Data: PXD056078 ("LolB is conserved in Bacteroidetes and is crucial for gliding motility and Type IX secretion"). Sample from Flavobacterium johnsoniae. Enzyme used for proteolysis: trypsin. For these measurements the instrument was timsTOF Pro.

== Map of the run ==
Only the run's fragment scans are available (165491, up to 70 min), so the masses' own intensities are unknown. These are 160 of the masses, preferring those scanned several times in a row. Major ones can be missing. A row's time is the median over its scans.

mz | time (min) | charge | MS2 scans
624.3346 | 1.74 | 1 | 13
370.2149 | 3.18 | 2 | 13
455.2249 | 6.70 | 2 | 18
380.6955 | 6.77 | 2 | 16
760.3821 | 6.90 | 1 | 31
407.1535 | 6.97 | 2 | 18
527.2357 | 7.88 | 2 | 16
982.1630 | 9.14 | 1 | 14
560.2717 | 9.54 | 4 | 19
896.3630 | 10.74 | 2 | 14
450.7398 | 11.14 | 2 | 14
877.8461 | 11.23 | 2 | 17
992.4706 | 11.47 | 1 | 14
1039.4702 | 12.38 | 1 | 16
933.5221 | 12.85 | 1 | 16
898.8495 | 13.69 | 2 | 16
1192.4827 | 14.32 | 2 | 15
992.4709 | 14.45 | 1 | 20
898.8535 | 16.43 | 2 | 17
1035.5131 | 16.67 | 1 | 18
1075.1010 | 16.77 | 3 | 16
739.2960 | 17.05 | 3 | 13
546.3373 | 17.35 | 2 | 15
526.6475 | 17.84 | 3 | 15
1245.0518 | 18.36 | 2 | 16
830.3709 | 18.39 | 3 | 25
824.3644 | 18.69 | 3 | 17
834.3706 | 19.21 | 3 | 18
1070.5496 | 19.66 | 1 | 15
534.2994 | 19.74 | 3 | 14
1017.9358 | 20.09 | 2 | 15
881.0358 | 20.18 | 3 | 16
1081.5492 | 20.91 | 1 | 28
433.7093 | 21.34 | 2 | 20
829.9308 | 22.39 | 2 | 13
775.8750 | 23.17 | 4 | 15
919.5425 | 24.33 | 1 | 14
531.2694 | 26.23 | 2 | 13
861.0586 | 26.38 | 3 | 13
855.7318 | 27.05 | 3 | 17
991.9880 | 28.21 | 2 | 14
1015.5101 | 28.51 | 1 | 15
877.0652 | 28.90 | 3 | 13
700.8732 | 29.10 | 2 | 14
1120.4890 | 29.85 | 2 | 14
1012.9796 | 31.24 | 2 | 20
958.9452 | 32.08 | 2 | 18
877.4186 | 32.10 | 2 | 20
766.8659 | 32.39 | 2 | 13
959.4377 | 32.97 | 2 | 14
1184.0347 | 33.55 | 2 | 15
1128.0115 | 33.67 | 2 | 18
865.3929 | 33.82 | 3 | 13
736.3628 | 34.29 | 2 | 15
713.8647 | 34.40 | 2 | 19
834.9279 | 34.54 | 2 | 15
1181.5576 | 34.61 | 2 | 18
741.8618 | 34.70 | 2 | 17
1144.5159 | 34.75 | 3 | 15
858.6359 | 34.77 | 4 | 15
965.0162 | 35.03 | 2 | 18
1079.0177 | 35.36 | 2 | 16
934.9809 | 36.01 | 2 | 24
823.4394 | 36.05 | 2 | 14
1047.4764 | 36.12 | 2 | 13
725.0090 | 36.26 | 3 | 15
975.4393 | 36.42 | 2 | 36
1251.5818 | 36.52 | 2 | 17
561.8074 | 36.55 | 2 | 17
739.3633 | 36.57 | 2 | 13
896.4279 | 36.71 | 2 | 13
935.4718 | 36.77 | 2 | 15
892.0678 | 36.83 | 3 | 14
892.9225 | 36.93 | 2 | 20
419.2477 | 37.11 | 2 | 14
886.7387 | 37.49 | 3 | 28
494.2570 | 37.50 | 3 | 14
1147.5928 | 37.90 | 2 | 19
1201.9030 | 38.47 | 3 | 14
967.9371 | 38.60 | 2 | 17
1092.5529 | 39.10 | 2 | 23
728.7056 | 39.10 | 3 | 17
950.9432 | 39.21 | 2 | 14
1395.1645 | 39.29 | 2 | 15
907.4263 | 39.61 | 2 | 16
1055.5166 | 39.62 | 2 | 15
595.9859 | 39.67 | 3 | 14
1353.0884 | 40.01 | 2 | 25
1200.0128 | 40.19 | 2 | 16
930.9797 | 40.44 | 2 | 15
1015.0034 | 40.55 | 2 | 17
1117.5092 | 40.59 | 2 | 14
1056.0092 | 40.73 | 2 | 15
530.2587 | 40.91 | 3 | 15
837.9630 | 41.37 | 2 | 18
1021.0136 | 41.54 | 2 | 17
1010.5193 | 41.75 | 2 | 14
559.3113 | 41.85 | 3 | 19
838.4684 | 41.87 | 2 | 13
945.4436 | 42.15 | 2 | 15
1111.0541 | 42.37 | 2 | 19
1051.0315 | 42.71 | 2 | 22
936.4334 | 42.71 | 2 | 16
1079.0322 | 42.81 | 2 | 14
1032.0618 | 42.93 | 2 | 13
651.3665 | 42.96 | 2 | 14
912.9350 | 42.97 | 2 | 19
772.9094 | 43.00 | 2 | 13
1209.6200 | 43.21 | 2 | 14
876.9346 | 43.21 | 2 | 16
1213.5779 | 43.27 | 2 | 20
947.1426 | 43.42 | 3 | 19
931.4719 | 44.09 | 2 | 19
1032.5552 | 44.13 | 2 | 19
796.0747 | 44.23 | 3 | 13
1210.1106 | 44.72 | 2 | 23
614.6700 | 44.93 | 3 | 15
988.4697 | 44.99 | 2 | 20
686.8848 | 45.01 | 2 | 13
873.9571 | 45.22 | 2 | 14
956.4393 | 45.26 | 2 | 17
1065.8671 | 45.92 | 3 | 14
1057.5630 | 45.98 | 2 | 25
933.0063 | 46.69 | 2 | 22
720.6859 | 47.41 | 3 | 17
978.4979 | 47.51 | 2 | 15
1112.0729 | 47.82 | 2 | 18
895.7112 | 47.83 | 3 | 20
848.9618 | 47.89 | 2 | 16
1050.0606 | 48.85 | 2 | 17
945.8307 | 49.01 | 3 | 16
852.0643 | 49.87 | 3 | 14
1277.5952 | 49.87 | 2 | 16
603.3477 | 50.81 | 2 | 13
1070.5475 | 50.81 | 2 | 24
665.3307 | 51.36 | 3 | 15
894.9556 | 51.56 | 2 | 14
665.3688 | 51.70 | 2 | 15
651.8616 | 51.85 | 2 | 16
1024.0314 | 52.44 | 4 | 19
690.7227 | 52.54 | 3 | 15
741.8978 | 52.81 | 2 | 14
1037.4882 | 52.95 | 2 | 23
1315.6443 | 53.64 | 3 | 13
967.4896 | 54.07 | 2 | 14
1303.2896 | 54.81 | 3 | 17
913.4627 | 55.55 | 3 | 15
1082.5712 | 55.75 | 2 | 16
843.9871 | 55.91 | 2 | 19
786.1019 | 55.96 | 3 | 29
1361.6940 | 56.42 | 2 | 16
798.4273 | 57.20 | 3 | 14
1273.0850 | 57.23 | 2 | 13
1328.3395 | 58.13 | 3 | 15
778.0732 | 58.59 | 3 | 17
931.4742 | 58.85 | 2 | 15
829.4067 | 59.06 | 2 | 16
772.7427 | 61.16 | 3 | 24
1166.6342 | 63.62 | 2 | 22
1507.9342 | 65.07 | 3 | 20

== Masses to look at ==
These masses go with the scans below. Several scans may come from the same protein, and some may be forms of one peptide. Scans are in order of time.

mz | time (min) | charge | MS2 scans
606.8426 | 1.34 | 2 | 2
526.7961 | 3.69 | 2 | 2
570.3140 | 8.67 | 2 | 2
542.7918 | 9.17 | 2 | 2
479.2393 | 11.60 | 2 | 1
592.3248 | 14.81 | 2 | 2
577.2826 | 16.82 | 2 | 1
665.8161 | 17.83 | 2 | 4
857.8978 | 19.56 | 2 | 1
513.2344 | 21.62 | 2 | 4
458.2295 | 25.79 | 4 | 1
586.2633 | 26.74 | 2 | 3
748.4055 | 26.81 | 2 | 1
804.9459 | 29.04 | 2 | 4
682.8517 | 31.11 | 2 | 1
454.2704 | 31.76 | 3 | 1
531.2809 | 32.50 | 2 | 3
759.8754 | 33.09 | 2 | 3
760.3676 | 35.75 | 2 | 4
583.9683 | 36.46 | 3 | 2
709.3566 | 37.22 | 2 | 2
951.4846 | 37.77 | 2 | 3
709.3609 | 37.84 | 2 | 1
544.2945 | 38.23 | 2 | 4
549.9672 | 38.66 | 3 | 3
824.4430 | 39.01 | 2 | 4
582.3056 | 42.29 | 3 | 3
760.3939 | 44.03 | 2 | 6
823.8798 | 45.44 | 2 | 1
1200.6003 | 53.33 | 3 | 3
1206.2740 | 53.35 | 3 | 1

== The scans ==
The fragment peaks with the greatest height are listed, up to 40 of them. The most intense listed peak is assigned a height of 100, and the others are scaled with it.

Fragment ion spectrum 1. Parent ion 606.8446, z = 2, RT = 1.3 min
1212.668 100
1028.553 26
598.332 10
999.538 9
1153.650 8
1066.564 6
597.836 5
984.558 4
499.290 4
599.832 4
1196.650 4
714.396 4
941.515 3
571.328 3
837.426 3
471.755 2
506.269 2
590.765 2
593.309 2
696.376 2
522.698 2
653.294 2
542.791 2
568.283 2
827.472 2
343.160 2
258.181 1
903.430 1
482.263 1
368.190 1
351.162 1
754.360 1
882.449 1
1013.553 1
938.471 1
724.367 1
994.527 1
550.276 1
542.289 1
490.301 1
Best candidate: AISNLHSNTKK
Certainty: 99%
Protein: Ribonucleoside-diphosphate reductase (SAMN05444388_11141, A0A1M5T9S9)
Interpreted peaks:
- y2-NH3, 258.181
- b4-H2O, 368.190
- b5-NH3, 482.263
- y4, 490.301
- b5, 499.290
- y9-NH3++, 506.269
- y10++, 571.328
- parent-H2O++, 597.836
- parent-NH3++, 598.332
- y6-H2O, 696.376
- y6, 714.396
- y7, 827.472
- b8, 837.426
- b9, 938.471
- y8, 941.515
- y9, 1028.553
- b10, 1066.564
- parent, 1212.668

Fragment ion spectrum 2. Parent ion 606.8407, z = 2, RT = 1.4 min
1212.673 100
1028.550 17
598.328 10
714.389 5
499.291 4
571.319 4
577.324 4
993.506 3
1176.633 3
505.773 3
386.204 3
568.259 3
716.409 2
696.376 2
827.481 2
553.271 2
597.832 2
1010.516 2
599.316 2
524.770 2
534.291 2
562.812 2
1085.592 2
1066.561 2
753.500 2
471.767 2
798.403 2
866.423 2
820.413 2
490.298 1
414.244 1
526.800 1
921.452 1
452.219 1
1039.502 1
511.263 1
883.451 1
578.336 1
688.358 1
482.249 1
Same precursor as scan 1 and at about the same time. Recurring here: scan 1's b5, b10, y4, y6, y7, y9 and y10++.
Best candidate: AISNLHSNTKK
Certainty: 99%
Protein: Ribonucleoside-diphosphate reductase (SAMN05444388_11141, A0A1M5T9S9)
Interpreted peaks:
- b4, 386.204
- y7++, 414.244
- y4, 490.298
- b5, 499.291
- y9-H2O++, 505.773
- y10-NH3++, 562.812
- y10++, 571.319
- y5, 577.324
- parent-H2O++, 597.832
- parent-NH3++, 598.328
- y6-H2O, 696.376
- y6, 714.389
- y7, 827.481
- b9-NH3, 921.452
- y9, 1028.550
- b10, 1066.561
- parent, 1212.673

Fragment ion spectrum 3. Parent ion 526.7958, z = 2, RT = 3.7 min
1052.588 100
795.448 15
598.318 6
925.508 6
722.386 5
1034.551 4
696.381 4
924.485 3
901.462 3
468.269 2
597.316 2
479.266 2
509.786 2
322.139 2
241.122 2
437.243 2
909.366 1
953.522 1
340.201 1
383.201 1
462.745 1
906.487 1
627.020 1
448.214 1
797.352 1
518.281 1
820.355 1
Best candidate: KEVVEHGVR
Certainty: 99%
Protein: Ribonucleoside-diphosphate reductase (SAMN05444388_11141, A0A1M5T9S9)
Interpreted peaks:
- b2-NH3, 241.122
- y8++, 462.745
- y4, 468.269
- parent-NH3++, 518.281
- y5, 597.316
- y6, 696.381
- b6, 722.386
- y7, 795.448
- y8-H2O, 906.487
- y8, 924.485
- parent, 1052.588

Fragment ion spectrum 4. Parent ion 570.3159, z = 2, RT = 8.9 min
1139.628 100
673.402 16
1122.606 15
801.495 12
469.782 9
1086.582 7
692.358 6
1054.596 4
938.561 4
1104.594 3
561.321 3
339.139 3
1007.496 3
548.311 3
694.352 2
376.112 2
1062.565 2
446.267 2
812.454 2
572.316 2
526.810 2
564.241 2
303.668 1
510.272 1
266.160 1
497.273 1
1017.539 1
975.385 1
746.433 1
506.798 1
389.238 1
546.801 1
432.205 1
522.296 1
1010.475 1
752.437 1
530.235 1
Best candidate: SNHKNLGTIR
Certainty: 99%
Protein: Ribonucleoside-diphosphate reductase (SAMN05444388_11141, A0A1M5T9S9)
Interpreted peaks:
- b3, 339.139
- y4, 446.267
- y8++, 469.782
- y9++, 526.810
- parent-H2O++, 561.321
- y6, 673.402
- b6, 694.352
- y7, 801.495
- y8, 938.561
- parent, 1139.628

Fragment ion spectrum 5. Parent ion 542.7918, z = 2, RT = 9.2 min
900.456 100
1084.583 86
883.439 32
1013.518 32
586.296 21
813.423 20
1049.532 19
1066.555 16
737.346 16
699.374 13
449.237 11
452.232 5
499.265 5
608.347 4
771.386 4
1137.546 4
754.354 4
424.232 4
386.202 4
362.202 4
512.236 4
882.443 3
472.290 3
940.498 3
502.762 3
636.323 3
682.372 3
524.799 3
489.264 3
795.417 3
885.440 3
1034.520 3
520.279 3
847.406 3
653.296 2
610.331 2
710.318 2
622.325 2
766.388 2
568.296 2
Relative to scan 2, this peptide measures about 128.10 Da lighter. The peaks in common include scan 2's b4. Shifted by that mass: that scan's y4 to 362.202 (y3 here), y5 to 449.237 (y4 here), y6 to 586.296 (y5 here), y7 to 699.374 (y6 here), y9 to 900.456 (y8 here).
Best candidate: AISNLHSNTK
Certainty: 99%
Protein: Ribonucleoside-diphosphate reductase (SAMN05444388_11141, A0A1M5T9S9)
Interpreted peaks:
- y3, 362.202
- b4, 386.202
- y4, 449.237
- y5, 586.296
- y6, 699.374
- y7-H2O, 795.417
- y7, 813.423
- y8-H2O, 882.443
- y8-NH3, 883.439
- y8, 900.456
- y9, 1013.518

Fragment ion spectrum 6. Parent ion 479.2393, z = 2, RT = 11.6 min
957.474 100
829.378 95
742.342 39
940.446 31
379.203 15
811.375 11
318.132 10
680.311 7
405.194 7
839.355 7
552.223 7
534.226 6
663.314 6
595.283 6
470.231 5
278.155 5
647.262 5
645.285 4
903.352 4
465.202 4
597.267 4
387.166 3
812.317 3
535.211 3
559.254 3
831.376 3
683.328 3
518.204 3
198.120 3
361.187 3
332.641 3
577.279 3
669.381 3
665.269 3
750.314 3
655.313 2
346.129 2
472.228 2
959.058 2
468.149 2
Best candidate: KSFSETMK
Certainty: 99%
Protein: Ribonucleoside-diphosphate reductase (SAMN05444388_11141, A0A1M5T9S9)
Interpreted peaks:
- b2-H2O, 198.120
- y2, 278.155
- internal-SET, 318.132
- y3-H2O, 361.187
- y3, 379.203
- internal-FSET, 465.202
- parent-H2O++, 470.231
- y5-H2O, 577.279
- y5, 595.283
- b6-NH3, 663.314
- y6, 742.342
- b7, 811.375
- y7, 829.378
- parent, 957.474

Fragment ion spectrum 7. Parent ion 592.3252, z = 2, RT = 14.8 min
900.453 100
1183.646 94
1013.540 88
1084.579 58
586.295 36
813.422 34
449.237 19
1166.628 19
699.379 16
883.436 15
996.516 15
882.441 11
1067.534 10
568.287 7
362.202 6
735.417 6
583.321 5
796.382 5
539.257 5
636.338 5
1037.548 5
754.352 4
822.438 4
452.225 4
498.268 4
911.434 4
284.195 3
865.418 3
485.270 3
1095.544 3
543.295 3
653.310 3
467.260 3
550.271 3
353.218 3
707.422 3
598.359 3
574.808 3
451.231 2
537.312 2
Against scan 5, this peptide measures about 99.07 Da heavier. Shared peaks include scan 5's y3, y4, y5, y6, y7, y8 and y9. Shifted by that mass: that scan's b4 to 485.270 (b5 here).
Best candidate: VAISNLHSNTK
Certainty: 99%
Protein: Ribonucleoside-diphosphate reductase (SAMN05444388_11141, A0A1M5T9S9)
Interpreted peaks:
- b3, 284.195
- b4-H2O, 353.218
- y3, 362.202
- y4, 449.237
- internal-SNLH, 452.225
- b5-H2O, 467.260
- b5, 485.270
- y9-H2O++, 498.268
- y5-H2O, 568.287
- parent-H2O++, 583.321
- y5, 586.295
- b6, 598.359
- y6, 699.379
- a7, 707.422
- b7, 735.417
- y7-NH3, 796.382
- y7, 813.422
- b8, 822.438
- y8-H2O, 882.441
- y8-NH3, 883.436
- y8, 900.453
- y9-NH3, 996.516
- y9, 1013.540
- b10, 1037.548
- y10-NH3, 1067.534
- y10, 1084.579
- parent, 1183.646

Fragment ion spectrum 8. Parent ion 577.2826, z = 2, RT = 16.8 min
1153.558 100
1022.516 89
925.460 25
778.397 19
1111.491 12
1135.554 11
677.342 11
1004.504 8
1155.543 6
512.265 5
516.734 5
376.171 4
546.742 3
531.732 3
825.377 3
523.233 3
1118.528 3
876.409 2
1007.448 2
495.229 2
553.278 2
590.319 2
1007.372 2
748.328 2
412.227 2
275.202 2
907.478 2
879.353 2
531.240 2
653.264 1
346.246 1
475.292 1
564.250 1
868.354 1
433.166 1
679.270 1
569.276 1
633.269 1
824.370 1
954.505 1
Best candidate: MPFTSDEAKK
Certainty: 99%
Protein: Ribonucleoside-diphosphate reductase (SAMN05444388_11141, A0A1M5T9S9)
Interpreted peaks:
- y3, 346.246
- b3, 376.171
- y4, 475.292
- b9-H2O++, 495.229
- b5, 564.250
- y5, 590.319
- y6, 677.342
- b6, 679.270
- y7, 778.397
- b8, 879.353
- y8, 925.460
- y9-H2O, 1004.504
- b9, 1007.448
- y9, 1022.516
- parent, 1153.558

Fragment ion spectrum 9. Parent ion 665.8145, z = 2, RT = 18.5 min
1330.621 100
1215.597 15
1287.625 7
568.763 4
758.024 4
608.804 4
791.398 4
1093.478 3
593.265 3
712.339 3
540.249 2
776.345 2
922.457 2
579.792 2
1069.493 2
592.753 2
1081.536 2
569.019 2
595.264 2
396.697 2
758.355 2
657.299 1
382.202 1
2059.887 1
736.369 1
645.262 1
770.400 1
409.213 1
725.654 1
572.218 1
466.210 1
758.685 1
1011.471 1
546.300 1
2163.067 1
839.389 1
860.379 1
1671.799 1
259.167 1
Best candidate: DGHREPVMFDK
Certainty: 99%
Protein: Ribonucleoside-diphosphate reductase (SAMN05444388_11141, A0A1M5T9S9)
Interpreted peaks:
- y3, 409.213
- b4, 466.210
- y4, 540.249
- y9++, 579.792
- b10++, 592.753
- b5, 595.264
- parent-NH3++, 657.299
- y6, 736.369
- b9, 1069.493
- y10, 1215.597
- parent, 1330.621

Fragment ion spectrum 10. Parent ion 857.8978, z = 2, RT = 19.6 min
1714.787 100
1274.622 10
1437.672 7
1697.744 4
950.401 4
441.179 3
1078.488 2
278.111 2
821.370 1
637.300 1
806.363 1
Best candidate: NYYPVKEAENSNMR
Certainty: 90%
Protein: Ribonucleoside-diphosphate reductase (SAMN05444388_11141, A0A1M5T9S9)
Interpreted peaks:
- b2, 278.111
- b3, 441.179
- b5, 637.300
- y7, 821.370
- y8, 950.401
- y9, 1078.488
- y11, 1274.622
- y12, 1437.672
- parent, 1714.787

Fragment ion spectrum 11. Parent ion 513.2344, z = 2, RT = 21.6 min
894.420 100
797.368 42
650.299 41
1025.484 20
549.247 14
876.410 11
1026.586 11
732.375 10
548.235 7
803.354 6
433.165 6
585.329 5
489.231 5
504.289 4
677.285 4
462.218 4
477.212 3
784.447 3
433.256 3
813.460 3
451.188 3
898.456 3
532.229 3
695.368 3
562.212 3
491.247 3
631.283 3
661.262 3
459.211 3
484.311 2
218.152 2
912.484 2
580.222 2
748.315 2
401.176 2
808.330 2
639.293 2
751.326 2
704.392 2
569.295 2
Relative to scan 8, this peptide measures about 128.10 Da lighter. Shifted by that mass: scan 8's y3 to 218.152 (y2 here), y5 to 462.218 (y4 here), y6 to 549.247 (y5 here), y7 to 650.299 (y6 here), y8 to 797.368 (y7 here).
Best candidate: MPFTSDEAK
Certainty: 99%
Protein: Ribonucleoside-diphosphate reductase (SAMN05444388_11141, A0A1M5T9S9)
Interpreted peaks:
- y2, 218.152
- b4-H2O, 459.211
- y4, 462.218
- b4, 477.212
- y5-NH3, 532.229
- internal-PFTSD, 548.235
- y5, 549.247
- y6, 650.299
- b6-H2O, 661.262
- y7, 797.368
- b7, 808.330
- y8-H2O, 876.410
- y8, 894.420

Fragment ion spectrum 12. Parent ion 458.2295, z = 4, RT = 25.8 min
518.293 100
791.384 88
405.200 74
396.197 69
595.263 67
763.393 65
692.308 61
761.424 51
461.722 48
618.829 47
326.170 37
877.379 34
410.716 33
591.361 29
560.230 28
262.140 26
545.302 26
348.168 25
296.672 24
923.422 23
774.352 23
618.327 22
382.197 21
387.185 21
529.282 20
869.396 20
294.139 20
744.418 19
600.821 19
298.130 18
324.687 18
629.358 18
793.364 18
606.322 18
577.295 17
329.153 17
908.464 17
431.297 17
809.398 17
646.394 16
Best candidate: DGHREPVMFDKITER
Certainty: 99%
Protein: Ribonucleoside-diphosphate reductase (SAMN05444388_11141, A0A1M5T9S9)
Interpreted peaks:
- b5++, 298.130
- b7-H2O++, 387.185
- b7++, 396.197
- b8++, 461.722
- y4, 518.293
- b5, 595.263
- y10++, 618.327
- y5-NH3, 629.358
- y5, 646.394
- b6, 692.308
- y6, 761.424
- a7, 763.393
- b7-NH3, 774.352
- b7, 791.384

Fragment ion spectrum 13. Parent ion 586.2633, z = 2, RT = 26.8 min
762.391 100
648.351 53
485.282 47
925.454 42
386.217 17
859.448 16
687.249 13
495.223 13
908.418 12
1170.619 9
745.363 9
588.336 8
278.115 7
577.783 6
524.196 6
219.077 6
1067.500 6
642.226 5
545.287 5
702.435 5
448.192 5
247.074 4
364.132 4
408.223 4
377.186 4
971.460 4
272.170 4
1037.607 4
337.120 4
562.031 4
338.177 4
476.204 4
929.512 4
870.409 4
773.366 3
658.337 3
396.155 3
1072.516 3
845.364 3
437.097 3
Best candidate: DMYNYVNPR
Certainty: 99%
Protein: Ribonucleoside-diphosphate reductase (SAMN05444388_11141, A0A1M5T9S9)
Interpreted peaks:
- a2, 219.077
- b2, 247.074
- y2, 272.170
- internal-YN, 278.115
- y3, 386.217
- y4, 485.282
- y5, 648.351
- b5, 687.249
- y6-NH3, 745.363
- y6, 762.391
- y7-NH3, 908.418
- y7, 925.454

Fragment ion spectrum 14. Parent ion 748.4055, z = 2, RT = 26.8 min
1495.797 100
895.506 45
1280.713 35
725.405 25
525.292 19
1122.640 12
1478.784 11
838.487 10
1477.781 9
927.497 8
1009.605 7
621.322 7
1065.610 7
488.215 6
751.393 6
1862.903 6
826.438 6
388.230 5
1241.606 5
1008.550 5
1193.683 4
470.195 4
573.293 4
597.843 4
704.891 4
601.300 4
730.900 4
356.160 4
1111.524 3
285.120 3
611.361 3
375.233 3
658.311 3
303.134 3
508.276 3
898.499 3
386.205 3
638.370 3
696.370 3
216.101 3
Best candidate: SQSAGGIGLSIHNVR
Certainty: 99%
Protein: Ribonucleoside-diphosphate reductase (SAMN05444388_11141, A0A1M5T9S9)
Interpreted peaks:
- b2, 216.101
- b3-H2O, 285.120
- b3, 303.134
- b4-H2O, 356.160
- y3, 388.230
- b6-H2O, 470.195
- b6, 488.215
- y4, 525.292
- b7, 601.300
- y5, 638.370
- b8, 658.311
- y14-NH3++, 696.370
- y14++, 704.891
- y6, 725.405
- y7, 838.487
- y8, 895.506
- y10, 1065.610
- y11, 1122.640
- y12, 1193.683
- y13, 1280.713
- parent, 1495.797

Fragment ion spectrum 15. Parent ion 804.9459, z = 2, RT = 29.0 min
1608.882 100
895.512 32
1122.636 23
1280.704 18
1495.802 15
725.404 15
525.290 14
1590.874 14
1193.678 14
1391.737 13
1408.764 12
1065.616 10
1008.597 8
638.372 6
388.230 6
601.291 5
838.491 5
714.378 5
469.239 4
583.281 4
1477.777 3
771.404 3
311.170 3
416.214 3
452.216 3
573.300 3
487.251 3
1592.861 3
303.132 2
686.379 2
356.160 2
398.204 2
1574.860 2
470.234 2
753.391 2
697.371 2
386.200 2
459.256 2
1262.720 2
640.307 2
Relative to scan 14, the neutral mass is about 113.08 Da heavier. Recurring here: that scan's y5, y6, y7, y8, y10, y11, y12 and y13. Moved by the same mass: scan 14's b3 to 416.214 (b4 here), b6 to 601.291 (b7 here), b7 to 714.378 (b8 here), b8 to 771.404 (b9 here).
Best candidate: ISQSAGGIGLSIHNVR
Certainty: 99%
Protein: Ribonucleoside-diphosphate reductase (SAMN05444388_11141, A0A1M5T9S9)
Interpreted peaks:
- internal-SQS, 303.132
- b3-H2O, 311.170
- y3, 388.230
- b4-H2O, 398.204
- b4, 416.214
- a5, 459.256
- b5-H2O, 469.239
- b5, 487.251
- y4, 525.290
- a7, 573.300
- b7-H2O, 583.281
- b7, 601.291
- y5, 638.372
- a8, 686.379
- b8, 714.378
- y6, 725.404
- b9-H2O, 753.391
- b9, 771.404
- y7, 838.491
- y8, 895.512
- y9, 1008.597
- y10, 1065.616
- y11, 1122.636
- y12, 1193.678
- y13, 1280.704
- y14-NH3, 1391.737
- y14, 1408.764
- y15-H2O, 1477.777
- y15, 1495.802
- parent, 1608.882

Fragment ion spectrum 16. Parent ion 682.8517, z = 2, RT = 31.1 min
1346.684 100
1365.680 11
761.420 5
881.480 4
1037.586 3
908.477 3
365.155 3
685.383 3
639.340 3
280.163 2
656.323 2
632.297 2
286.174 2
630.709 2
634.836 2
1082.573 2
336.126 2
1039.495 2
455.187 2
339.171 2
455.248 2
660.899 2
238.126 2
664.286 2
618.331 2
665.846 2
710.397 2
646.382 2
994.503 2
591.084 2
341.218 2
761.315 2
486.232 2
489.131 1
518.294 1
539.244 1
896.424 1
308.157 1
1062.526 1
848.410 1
Compared with scan 12, the neutral mass is about 465.20 Da lighter. The peaks in common include that scan's y4, y5, y6 and y10++.
Best candidate: EPVMFDKITER
Certainty: 85%
Protein: Ribonucleoside-diphosphate reductase (SAMN05444388_11141, A0A1M5T9S9)
Interpreted peaks:
- b3-H2O, 308.157
- y4, 518.294
- y10++, 618.331
- y5, 646.382
- y6, 761.420
- y7, 908.477

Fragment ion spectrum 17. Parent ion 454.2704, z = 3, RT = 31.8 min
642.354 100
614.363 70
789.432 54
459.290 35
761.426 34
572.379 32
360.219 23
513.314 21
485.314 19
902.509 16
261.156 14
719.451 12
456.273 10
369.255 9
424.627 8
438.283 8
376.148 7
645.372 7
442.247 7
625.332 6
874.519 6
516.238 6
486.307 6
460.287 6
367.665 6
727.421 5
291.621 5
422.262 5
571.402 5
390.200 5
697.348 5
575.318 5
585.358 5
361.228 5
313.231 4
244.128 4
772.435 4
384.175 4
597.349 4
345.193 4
Best candidate: RVLSGEFIVVNK
Certainty: 99%
Protein: Ribonucleoside-diphosphate reductase (SAMN05444388_11141, A0A1M5T9S9)
Interpreted peaks:
- y2-NH3, 244.128
- y2, 261.156
- y3, 360.219
- b3, 369.255
- internal-EFI, 390.200
- b4-H2O, 438.283
- y4, 459.290
- b5, 513.314
- y5, 572.379
- a6, 614.363
- b6-NH3, 625.332
- b6, 642.354
- y6, 719.451
- a7, 761.426
- b7, 789.432
- a8, 874.519
- b8, 902.509

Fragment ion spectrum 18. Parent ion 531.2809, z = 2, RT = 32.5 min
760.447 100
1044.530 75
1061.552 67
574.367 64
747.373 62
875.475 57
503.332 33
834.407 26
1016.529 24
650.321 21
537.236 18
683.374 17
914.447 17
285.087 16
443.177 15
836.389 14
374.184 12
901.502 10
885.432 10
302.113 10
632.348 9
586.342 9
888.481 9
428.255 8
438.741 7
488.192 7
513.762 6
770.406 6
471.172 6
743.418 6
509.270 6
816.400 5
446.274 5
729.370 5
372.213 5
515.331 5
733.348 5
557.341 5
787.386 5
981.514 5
Best candidate: WDWASLRK
Certainty: 99%
Protein: Ribonucleoside-diphosphate reductase (SAMN05444388_11141, A0A1M5T9S9)
Interpreted peaks:
- b2, 302.113
- y6-NH3++, 372.213
- b3, 488.192
- y4, 503.332
- y5-NH3, 557.341
- y5, 574.367
- y6-NH3, 743.418
- y6, 760.447
- y7, 875.475
- parent, 1061.552
Probable second peptide in the scan: DLSPLAGM[+15.9949]DK/2 at m/z 531.76, with y5 537.236, y6 650.321, y7 747.373, y8 834.407

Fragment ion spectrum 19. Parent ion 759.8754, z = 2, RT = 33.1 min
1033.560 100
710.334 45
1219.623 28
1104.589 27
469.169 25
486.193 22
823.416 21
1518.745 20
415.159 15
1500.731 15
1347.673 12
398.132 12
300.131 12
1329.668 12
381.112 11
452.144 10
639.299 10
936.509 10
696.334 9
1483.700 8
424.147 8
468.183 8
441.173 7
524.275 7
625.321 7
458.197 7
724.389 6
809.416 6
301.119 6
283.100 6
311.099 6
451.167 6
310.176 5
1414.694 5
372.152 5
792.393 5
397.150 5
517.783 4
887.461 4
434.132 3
Best candidate: NGQDAPLIADDVYK
Certainty: 99%
Protein: Ribonucleoside-diphosphate reductase (SAMN05444388_11141, A0A1M5T9S9)
Interpreted peaks:
- b3-NH3, 283.100
- b3, 300.131
- y2, 310.176
- internal-GQDA, 372.152
- b4-H2O, 397.150
- b4-NH3, 398.132
- b4, 415.159
- a5, 458.197
- b5-H2O, 468.183
- b5-NH3, 469.169
- b5, 486.193
- y4, 524.275
- internal-PLIADD, 625.321
- y5, 639.299
- b7, 696.334
- y6, 710.334
- b8-NH3, 792.393
- b8, 809.416
- y7, 823.416
- y8, 936.509
- y9, 1033.560
- y10, 1104.589
- y11, 1219.623
- y12-H2O, 1329.668
- y12, 1347.673
- parent, 1518.745

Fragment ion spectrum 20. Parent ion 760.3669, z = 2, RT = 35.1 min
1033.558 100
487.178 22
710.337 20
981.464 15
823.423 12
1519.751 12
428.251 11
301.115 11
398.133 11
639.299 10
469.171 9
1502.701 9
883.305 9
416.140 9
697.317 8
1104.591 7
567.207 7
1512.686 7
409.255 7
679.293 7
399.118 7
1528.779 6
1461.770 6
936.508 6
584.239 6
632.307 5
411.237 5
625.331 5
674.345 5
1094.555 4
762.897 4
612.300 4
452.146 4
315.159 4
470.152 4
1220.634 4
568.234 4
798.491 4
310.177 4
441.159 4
Relative to scan 19, the neutral mass is about 0.98 Da heavier. Recurring here: that scan's y2, y5, y6, y7, y8, y9 and y10. Shifted by that mass: that scan's b3 to 301.115, b4 to 416.140, b5 to 487.178, b7 to 697.317.
Best candidate: N[+0.9840]GQDAPLIADDVYK
Certainty: 85%
Also possible: NGQ[+0.9840]DAPLIADDVYK (5%)
Localization is not certain.
Protein: Ribonucleoside-diphosphate reductase (SAMN05444388_11141, A0A1M5T9S9)
Interpreted peaks (first sequence):
- b3, 301.115
- y2, 310.177
- b4-H2O, 398.133
- b4-NH3, 399.118
- b4, 416.140
- b5-H2O, 469.171
- b5-NH3, 470.152
- b5, 487.178
- b6-NH3, 567.207
- b6, 584.239
- y5, 639.299
- y12++, 674.345
- b7, 697.317
- y6, 710.337
- y7, 823.423
- y8, 936.508
- y9, 1033.558
- y10, 1104.591

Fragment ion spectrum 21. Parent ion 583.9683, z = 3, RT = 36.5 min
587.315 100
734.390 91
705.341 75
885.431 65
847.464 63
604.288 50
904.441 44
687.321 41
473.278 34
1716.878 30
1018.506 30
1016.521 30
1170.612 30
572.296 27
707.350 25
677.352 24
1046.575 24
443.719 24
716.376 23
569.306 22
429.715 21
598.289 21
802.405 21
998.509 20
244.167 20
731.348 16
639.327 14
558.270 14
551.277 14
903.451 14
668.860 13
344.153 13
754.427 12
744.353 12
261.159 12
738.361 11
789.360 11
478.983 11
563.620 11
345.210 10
Best candidate: FFTHATPTLFNAGTPK
Certainty: 99%
Protein: Ribonucleoside-diphosphate reductase (SAMN05444388_11141, A0A1M5T9S9)
Interpreted peaks:
- y2, 244.167
- internal-LF, 261.159
- y3, 345.210
- y5, 473.278
- y6-H2O, 569.306
- y6, 587.315
- b5, 604.288
- b11++, 639.327
- y13-H2O++, 668.860
- b6-H2O, 687.321
- b6, 705.341
- y7-H2O, 716.376
- y7, 734.390
- b15++, 802.405
- y8, 847.464
- b8-H2O, 885.431
- b8, 903.451
- b9-H2O, 998.509
- b9, 1016.521

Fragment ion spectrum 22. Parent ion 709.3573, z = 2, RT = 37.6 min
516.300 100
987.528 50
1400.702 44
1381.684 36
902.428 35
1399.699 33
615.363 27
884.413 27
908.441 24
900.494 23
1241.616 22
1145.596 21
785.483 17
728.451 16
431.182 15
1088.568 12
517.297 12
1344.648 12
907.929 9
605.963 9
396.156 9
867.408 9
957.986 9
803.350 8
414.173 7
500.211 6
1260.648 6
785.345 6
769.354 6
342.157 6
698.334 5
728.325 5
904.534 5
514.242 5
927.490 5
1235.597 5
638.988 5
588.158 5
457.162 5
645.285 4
Best candidate: GTNGTSN[+0.9840]GIVPMLR
Certainty: 95%
Protein: Ribonucleoside-diphosphate reductase (SAMN05444388_11141, A0A1M5T9S9)
Interpreted peaks:
- b5, 431.182
- b6-H2O, 500.211
- y4, 516.300
- y5, 615.363
- y6, 728.451
- b9-H2O, 785.345
- y7, 785.483
- b9, 803.350
- b10-H2O, 884.413
- y8, 900.494
- b10, 902.428
- y9, 987.528
- y10, 1088.568
- y11, 1145.596
- y12-H2O, 1241.616

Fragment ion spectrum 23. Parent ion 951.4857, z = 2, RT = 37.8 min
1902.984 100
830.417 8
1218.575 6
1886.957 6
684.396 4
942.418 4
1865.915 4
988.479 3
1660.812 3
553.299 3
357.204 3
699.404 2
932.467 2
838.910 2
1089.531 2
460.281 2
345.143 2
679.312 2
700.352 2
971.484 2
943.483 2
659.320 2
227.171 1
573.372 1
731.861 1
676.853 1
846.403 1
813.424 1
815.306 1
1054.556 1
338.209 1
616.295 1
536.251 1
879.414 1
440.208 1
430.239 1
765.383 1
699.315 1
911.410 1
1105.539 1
Best candidate: ILESQIETGTPYM[+15.9949]LYK
Certainty: 90%
Protein: Ribonucleoside-diphosphate reductase (SAMN05444388_11141, A0A1M5T9S9)
Interpreted peaks:
- b2, 227.171
- b3-H2O, 338.209
- b5-H2O, 553.299
- b6, 684.396
- b7, 813.424
- y6, 830.417
- y8, 988.479
- b10-H2O, 1054.556
- y9, 1089.531
- y10, 1218.575

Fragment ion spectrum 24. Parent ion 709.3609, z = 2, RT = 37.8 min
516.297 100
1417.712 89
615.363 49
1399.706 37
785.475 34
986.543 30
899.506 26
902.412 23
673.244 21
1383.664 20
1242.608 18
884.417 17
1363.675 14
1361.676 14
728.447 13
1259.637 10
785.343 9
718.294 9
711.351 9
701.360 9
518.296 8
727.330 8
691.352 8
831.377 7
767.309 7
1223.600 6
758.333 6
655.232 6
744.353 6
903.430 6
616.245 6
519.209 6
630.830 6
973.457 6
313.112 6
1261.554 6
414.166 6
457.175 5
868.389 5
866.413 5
Same precursor as scan 22 and at about the same time. A modification may sit on another residue here, which would move the fragments between the two sites. Shared peaks include that scan's b10, y4, y5, y6 and y7.
Best candidate: GTN[+0.9840]GTSNGIVPMLR
Certainty: 95%
Protein: Ribonucleoside-diphosphate reductase (SAMN05444388_11141, A0A1M5T9S9)
Interpreted peaks:
- b4-H2O, 313.112
- b5-H2O, 414.166
- y4, 516.297
- b6, 519.209
- y5, 615.363
- b8-NH3, 673.244
- y6, 728.447
- b9-H2O, 785.343
- y7, 785.475
- b10-H2O, 884.417
- y8, 899.506
- b10, 902.412
- y9, 986.543
- y12-NH3, 1242.608
- y12, 1259.637
- parent, 1417.712

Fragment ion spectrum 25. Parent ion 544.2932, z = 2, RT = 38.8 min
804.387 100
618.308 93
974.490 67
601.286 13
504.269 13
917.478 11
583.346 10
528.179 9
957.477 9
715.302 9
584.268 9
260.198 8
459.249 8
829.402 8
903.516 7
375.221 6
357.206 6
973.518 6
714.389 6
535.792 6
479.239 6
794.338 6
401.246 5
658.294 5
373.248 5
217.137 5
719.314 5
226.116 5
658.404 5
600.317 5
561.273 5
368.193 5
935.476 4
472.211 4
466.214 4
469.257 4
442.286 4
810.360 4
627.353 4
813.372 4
Best candidate: LGLWNEDLK
Certainty: 99%
Protein: Ribonucleoside-diphosphate reductase (SAMN05444388_11141, A0A1M5T9S9)
Interpreted peaks:
- y2, 260.198
- y3, 375.221
- y7++, 459.249
- y8-NH3++, 479.239
- y4, 504.269
- y5-NH3, 601.286
- y5, 618.308
- y6, 804.387
- y7, 917.478
- y8-NH3, 957.477
- y8, 974.490

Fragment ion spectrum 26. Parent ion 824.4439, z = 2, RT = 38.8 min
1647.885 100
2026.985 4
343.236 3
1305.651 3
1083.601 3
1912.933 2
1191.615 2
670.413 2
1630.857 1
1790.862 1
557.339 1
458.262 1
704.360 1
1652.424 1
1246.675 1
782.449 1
Best candidate: KLC[+57.0215]YGLNELVDPVK
Certainty: 90%
Protein: Ribonucleoside-diphosphate reductase (SAMN05444388_11141, A0A1M5T9S9)
Interpreted peaks:
- y3, 343.236
- y4, 458.262
- y5, 557.339
- y6, 670.413
- y10, 1083.601
- y11, 1246.675
- b11, 1305.651
- parent, 1647.885

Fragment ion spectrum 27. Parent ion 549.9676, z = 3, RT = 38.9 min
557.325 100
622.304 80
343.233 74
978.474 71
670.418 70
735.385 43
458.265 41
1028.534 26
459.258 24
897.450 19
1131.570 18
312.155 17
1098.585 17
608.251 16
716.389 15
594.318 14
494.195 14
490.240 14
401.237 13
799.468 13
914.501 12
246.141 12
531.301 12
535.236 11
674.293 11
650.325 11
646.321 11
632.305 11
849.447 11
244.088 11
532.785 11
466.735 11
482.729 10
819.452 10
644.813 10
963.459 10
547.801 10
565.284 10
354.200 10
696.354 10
The same neutral mass as scan 26, in a different charge state and at about the same time. The peaks in common include scan 26's y3, y4, y5 and y6.
Best candidate: KLC[+57.0215]YGLNELVDPVK
Certainty: 99%
Protein: Ribonucleoside-diphosphate reductase (SAMN05444388_11141, A0A1M5T9S9)
Interpreted peaks:
- internal-VDP, 312.155
- y3, 343.233
- y4, 458.265
- y5, 557.325
- b4, 565.284
- b5, 622.304
- b11-NH3++, 644.813
- y6, 670.418
- b6, 735.385
- y7, 799.468
- b8, 978.474

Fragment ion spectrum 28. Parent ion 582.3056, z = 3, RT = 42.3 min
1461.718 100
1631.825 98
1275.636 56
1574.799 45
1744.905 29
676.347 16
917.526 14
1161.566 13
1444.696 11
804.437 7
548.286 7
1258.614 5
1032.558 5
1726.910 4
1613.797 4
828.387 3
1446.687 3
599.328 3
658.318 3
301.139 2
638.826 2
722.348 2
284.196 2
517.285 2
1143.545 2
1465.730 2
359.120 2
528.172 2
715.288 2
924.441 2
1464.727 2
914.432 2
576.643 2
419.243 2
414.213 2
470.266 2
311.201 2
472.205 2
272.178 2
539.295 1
Against scan 25, the neutral mass is about 657.32 Da heavier. Shifted by that mass: scan 25's y2 to 917.526 (y7 here), y3 to 1032.558 (y8 here), y5 to 1275.636 (y10 here), y6 to 1461.718 (y11 here), y7 to 1574.799 (y12 here).
Best candidate: LGLWNEDLKQEIMR
Certainty: 99%
Protein: Ribonucleoside-diphosphate reductase (SAMN05444388_11141, A0A1M5T9S9)
Interpreted peaks:
- b3, 284.196
- internal-NED, 359.120
- internal-LWN, 414.213
- y3, 419.243
- internal-NEDL, 472.205
- y4, 548.286
- y5, 676.347
- y11-H2O++, 722.348
- y6, 804.437
- b7, 828.387
- y7, 917.526
- b8-NH3, 924.441
- y8, 1032.558
- y10-NH3, 1258.614
- y10, 1275.636
- y11-NH3, 1444.696
- y11, 1461.718
- y12, 1574.799
- y13-H2O, 1613.797
- y13, 1631.825
- parent, 1744.905

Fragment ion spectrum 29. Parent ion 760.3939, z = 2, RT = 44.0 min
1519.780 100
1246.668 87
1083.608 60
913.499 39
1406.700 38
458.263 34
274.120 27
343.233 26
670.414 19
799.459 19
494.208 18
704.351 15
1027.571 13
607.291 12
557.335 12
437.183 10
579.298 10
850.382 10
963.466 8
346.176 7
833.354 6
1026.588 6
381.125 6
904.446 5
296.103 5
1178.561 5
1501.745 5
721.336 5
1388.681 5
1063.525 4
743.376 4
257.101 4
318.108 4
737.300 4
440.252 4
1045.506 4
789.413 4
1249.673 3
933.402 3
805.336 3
Against scan 26, this peptide measures about 128.10 Da lighter. Recurring here: scan 26's y3, y4, y5, y6, y10 and y11.
Best candidate: LC[+57.0215]YGLNELVDPVK
Certainty: 99%
Protein: Ribonucleoside-diphosphate reductase (SAMN05444388_11141, A0A1M5T9S9)
Interpreted peaks:
- b2, 274.120
- y3, 343.233
- internal-C[+57.0215]YG, 381.125
- b3, 437.183
- y4-H2O, 440.252
- y4, 458.263
- b4, 494.208
- y5, 557.335
- a5, 579.298
- b5, 607.291
- y6, 670.414
- b6, 721.336
- y7, 799.459
- b7-NH3, 833.354
- b7, 850.382
- y8, 913.499
- b8, 963.466
- y9, 1026.588
- b9-NH3, 1045.506
- y10, 1083.608
- y11, 1246.668
- y12-H2O, 1388.681
- y12, 1406.700
- parent, 1519.780

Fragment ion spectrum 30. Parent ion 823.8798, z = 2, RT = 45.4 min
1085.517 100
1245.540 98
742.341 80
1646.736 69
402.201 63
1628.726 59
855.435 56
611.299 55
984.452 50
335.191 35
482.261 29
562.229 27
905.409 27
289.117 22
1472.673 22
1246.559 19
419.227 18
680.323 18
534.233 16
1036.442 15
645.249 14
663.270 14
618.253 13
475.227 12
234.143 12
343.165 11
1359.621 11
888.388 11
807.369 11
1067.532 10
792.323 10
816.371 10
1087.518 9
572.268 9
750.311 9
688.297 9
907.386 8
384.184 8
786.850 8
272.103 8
Best candidate: SSNLC[+57.0215]TEIMEFTSK
Certainty: 99%
Protein: Ribonucleoside-diphosphate reductase (SAMN05444388_11141, A0A1M5T9S9)
Interpreted peaks:
- y2, 234.143
- b3, 289.117
- y3, 335.191
- b4-H2O, 384.184
- b4, 402.201
- y4, 482.261
- a5, 534.233
- b5, 562.229
- y5, 611.299
- b6, 663.270
- y6, 742.341
- b7, 792.323
- y7, 855.435
- b8-NH3, 888.388
- b8, 905.409
- y8, 984.452
- b9, 1036.442
- y9, 1085.517
- y10, 1245.540
- y12, 1472.673
- parent, 1646.736

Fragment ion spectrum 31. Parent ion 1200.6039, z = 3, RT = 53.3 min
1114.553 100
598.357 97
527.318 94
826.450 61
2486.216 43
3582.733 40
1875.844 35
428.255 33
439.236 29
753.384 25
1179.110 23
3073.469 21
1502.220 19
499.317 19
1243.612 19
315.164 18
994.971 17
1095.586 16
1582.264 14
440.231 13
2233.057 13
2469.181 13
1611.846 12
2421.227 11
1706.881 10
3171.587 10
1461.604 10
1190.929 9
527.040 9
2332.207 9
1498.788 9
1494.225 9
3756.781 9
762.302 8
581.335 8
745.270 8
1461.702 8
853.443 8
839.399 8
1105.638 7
Best candidate: NSLLVAPMPTASTSQILGNNEAFEPYTSNIYTR
Certainty: 90%
Protein: Ribonucleoside-diphosphate reductase (SAMN05444388_11141, A0A1M5T9S9)
Interpreted peaks:
- b3, 315.164
- b4, 428.255
- y3, 439.236
- b5, 527.318
- b6-NH3, 581.335
- b6, 598.357
- y6, 753.384
- b8, 826.450
- y17++, 994.971
- b11, 1095.586
- y9, 1114.553
- y10, 1243.612
- y12, 1461.702
- b16, 1611.846
- y16, 1875.844
- b24-NH3, 2469.181
- b24, 2486.216
- y28, 3073.469

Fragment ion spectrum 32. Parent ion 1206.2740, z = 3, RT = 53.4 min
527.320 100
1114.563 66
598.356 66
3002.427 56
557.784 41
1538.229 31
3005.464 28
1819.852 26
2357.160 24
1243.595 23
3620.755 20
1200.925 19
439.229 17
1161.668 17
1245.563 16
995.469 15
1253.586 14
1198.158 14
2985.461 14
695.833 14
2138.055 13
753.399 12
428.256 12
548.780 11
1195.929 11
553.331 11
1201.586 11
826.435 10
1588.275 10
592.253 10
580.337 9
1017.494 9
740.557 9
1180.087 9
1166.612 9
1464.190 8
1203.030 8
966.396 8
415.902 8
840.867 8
Best candidate: NSLLVAPM[+15.9949]PTASTSQILGNN[+0.9840]EAFEPYTSNIYTR
Certainty: 40%
Also possible: NSLLVAPM[+15.9949]PTASTSQILGN[+0.9840]NEAFEPYTSNIYTR (35%); NSLLVAPM[+15.9949]PTASTSQILGNNEAFEPYTSNIYTR at M+1 (15%)
A deamidated peptide is hard to tell from a heavier isotope of the unmodified one.
Protein: Ribonucleoside-diphosphate reductase (SAMN05444388_11141, A0A1M5T9S9)
Interpreted peaks (first sequence):
- b4, 428.256
- y3, 439.229
- b5, 527.320
- y9-H2O++, 548.780
- y9++, 557.784
- b6-H2O, 580.337
- b6, 598.356
- y11++, 695.833
- y6, 753.399
- y17++, 995.469
- y8, 1017.494
- y9, 1114.563
- y10, 1243.595
- y22++, 1253.586
- b21-H2O, 2138.055
- b23-NH3, 2357.160
- y27-NH3, 3002.427

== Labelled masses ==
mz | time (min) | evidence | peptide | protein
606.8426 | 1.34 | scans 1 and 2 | AISNLHSNTKK | Ribonucleoside-diphosphate reductase (A0A1M5T9S9)
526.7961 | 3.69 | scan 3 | KEVVEHGVR | Ribonucleoside-diphosphate reductase (A0A1M5T9S9)
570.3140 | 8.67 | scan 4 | SNHKNLGTIR | Ribonucleoside-diphosphate reductase (A0A1M5T9S9)
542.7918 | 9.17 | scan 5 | AISNLHSNTK | Ribonucleoside-diphosphate reductase (A0A1M5T9S9)
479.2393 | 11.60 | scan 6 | KSFSETMK | Ribonucleoside-diphosphate reductase (A0A1M5T9S9)
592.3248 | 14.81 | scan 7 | VAISNLHSNTK | Ribonucleoside-diphosphate reductase (A0A1M5T9S9)
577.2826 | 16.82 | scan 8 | MPFTSDEAKK | Ribonucleoside-diphosphate reductase (A0A1M5T9S9)
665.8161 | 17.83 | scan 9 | DGHREPVMFDK | Ribonucleoside-diphosphate reductase (A0A1M5T9S9)
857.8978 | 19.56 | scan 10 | NYYPVKEAENSNMR | Ribonucleoside-diphosphate reductase (A0A1M5T9S9)
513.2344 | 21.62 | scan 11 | MPFTSDEAK | Ribonucleoside-diphosphate reductase (A0A1M5T9S9)
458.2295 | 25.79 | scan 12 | DGHREPVMFDKITER | Ribonucleoside-diphosphate reductase (A0A1M5T9S9)
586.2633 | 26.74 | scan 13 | DMYNYVNPR | Ribonucleoside-diphosphate reductase (A0A1M5T9S9)
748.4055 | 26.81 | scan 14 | SQSAGGIGLSIHNVR | Ribonucleoside-diphosphate reductase (A0A1M5T9S9)
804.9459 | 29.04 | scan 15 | ISQSAGGIGLSIHNVR | Ribonucleoside-diphosphate reductase (A0A1M5T9S9)
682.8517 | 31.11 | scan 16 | EPVMFDKITER | Ribonucleoside-diphosphate reductase (A0A1M5T9S9)
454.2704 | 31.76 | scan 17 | RVLSGEFIVVNK | Ribonucleoside-diphosphate reductase (A0A1M5T9S9)
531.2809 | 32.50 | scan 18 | WDWASLRK | Ribonucleoside-diphosphate reductase (A0A1M5T9S9)
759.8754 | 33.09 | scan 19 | NGQDAPLIADDVYK | Ribonucleoside-diphosphate reductase (A0A1M5T9S9)
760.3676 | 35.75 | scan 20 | N[+0.9840]GQDAPLIADDVYK (site uncertain) | Ribonucleoside-diphosphate reductase (A0A1M5T9S9)
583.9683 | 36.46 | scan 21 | FFTHATPTLFNAGTPK | Ribonucleoside-diphosphate reductase (A0A1M5T9S9)
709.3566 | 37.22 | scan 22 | GTNGTSN[+0.9840]GIVPMLR | Ribonucleoside-diphosphate reductase (A0A1M5T9S9)
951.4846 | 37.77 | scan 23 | ILESQIETGTPYM[+15.9949]LYK | Ribonucleoside-diphosphate reductase (A0A1M5T9S9)
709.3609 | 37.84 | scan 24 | GTN[+0.9840]GTSNGIVPMLR | Ribonucleoside-diphosphate reductase (A0A1M5T9S9)
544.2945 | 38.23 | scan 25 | LGLWNEDLK | Ribonucleoside-diphosphate reductase (A0A1M5T9S9)
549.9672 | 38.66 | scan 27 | KLC[+57.0215]YGLNELVDPVK | Ribonucleoside-diphosphate reductase (A0A1M5T9S9)
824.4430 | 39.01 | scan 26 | KLC[+57.0215]YGLNELVDPVK | Ribonucleoside-diphosphate reductase (A0A1M5T9S9)
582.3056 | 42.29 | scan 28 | LGLWNEDLKQEIMR | Ribonucleoside-diphosphate reductase (A0A1M5T9S9)
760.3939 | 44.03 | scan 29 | LC[+57.0215]YGLNELVDPVK | Ribonucleoside-diphosphate reductase (A0A1M5T9S9)
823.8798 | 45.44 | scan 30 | SSNLC[+57.0215]TEIMEFTSK | Ribonucleoside-diphosphate reductase (A0A1M5T9S9)
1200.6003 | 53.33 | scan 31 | NSLLVAPMPTASTSQILGNNEAFEPYTSNIYTR | Ribonucleoside-diphosphate reductase (A0A1M5T9S9)
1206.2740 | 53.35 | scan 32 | NSLLVAPM[+15.9949]PTASTSQILGNN[+0.9840]EAFEPYTSNIYTR (uncertain) | Ribonucleoside-diphosphate reductase (A0A1M5T9S9)

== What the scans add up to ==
- Scans 1, 2, 3, 4, 5, 6, 7, 8, 9, 10, 11, 12, 13, 14, 15, 16, 17, 18, 19, 20, 21, 22, 23, 24, 25, 26, 27, 28, 29, 30, 31 and 32: 27 peptides of Ribonucleoside-diphosphate reductase (SAMN05444388_11141, A0A1M5T9S9). These scans cover residues 7-21, 24-37, 80-121, 196-211, 240-255, 263-276, 392-407, 414-437, 482-495, 515-524, 580-640 and 649-662 of its 797 residues.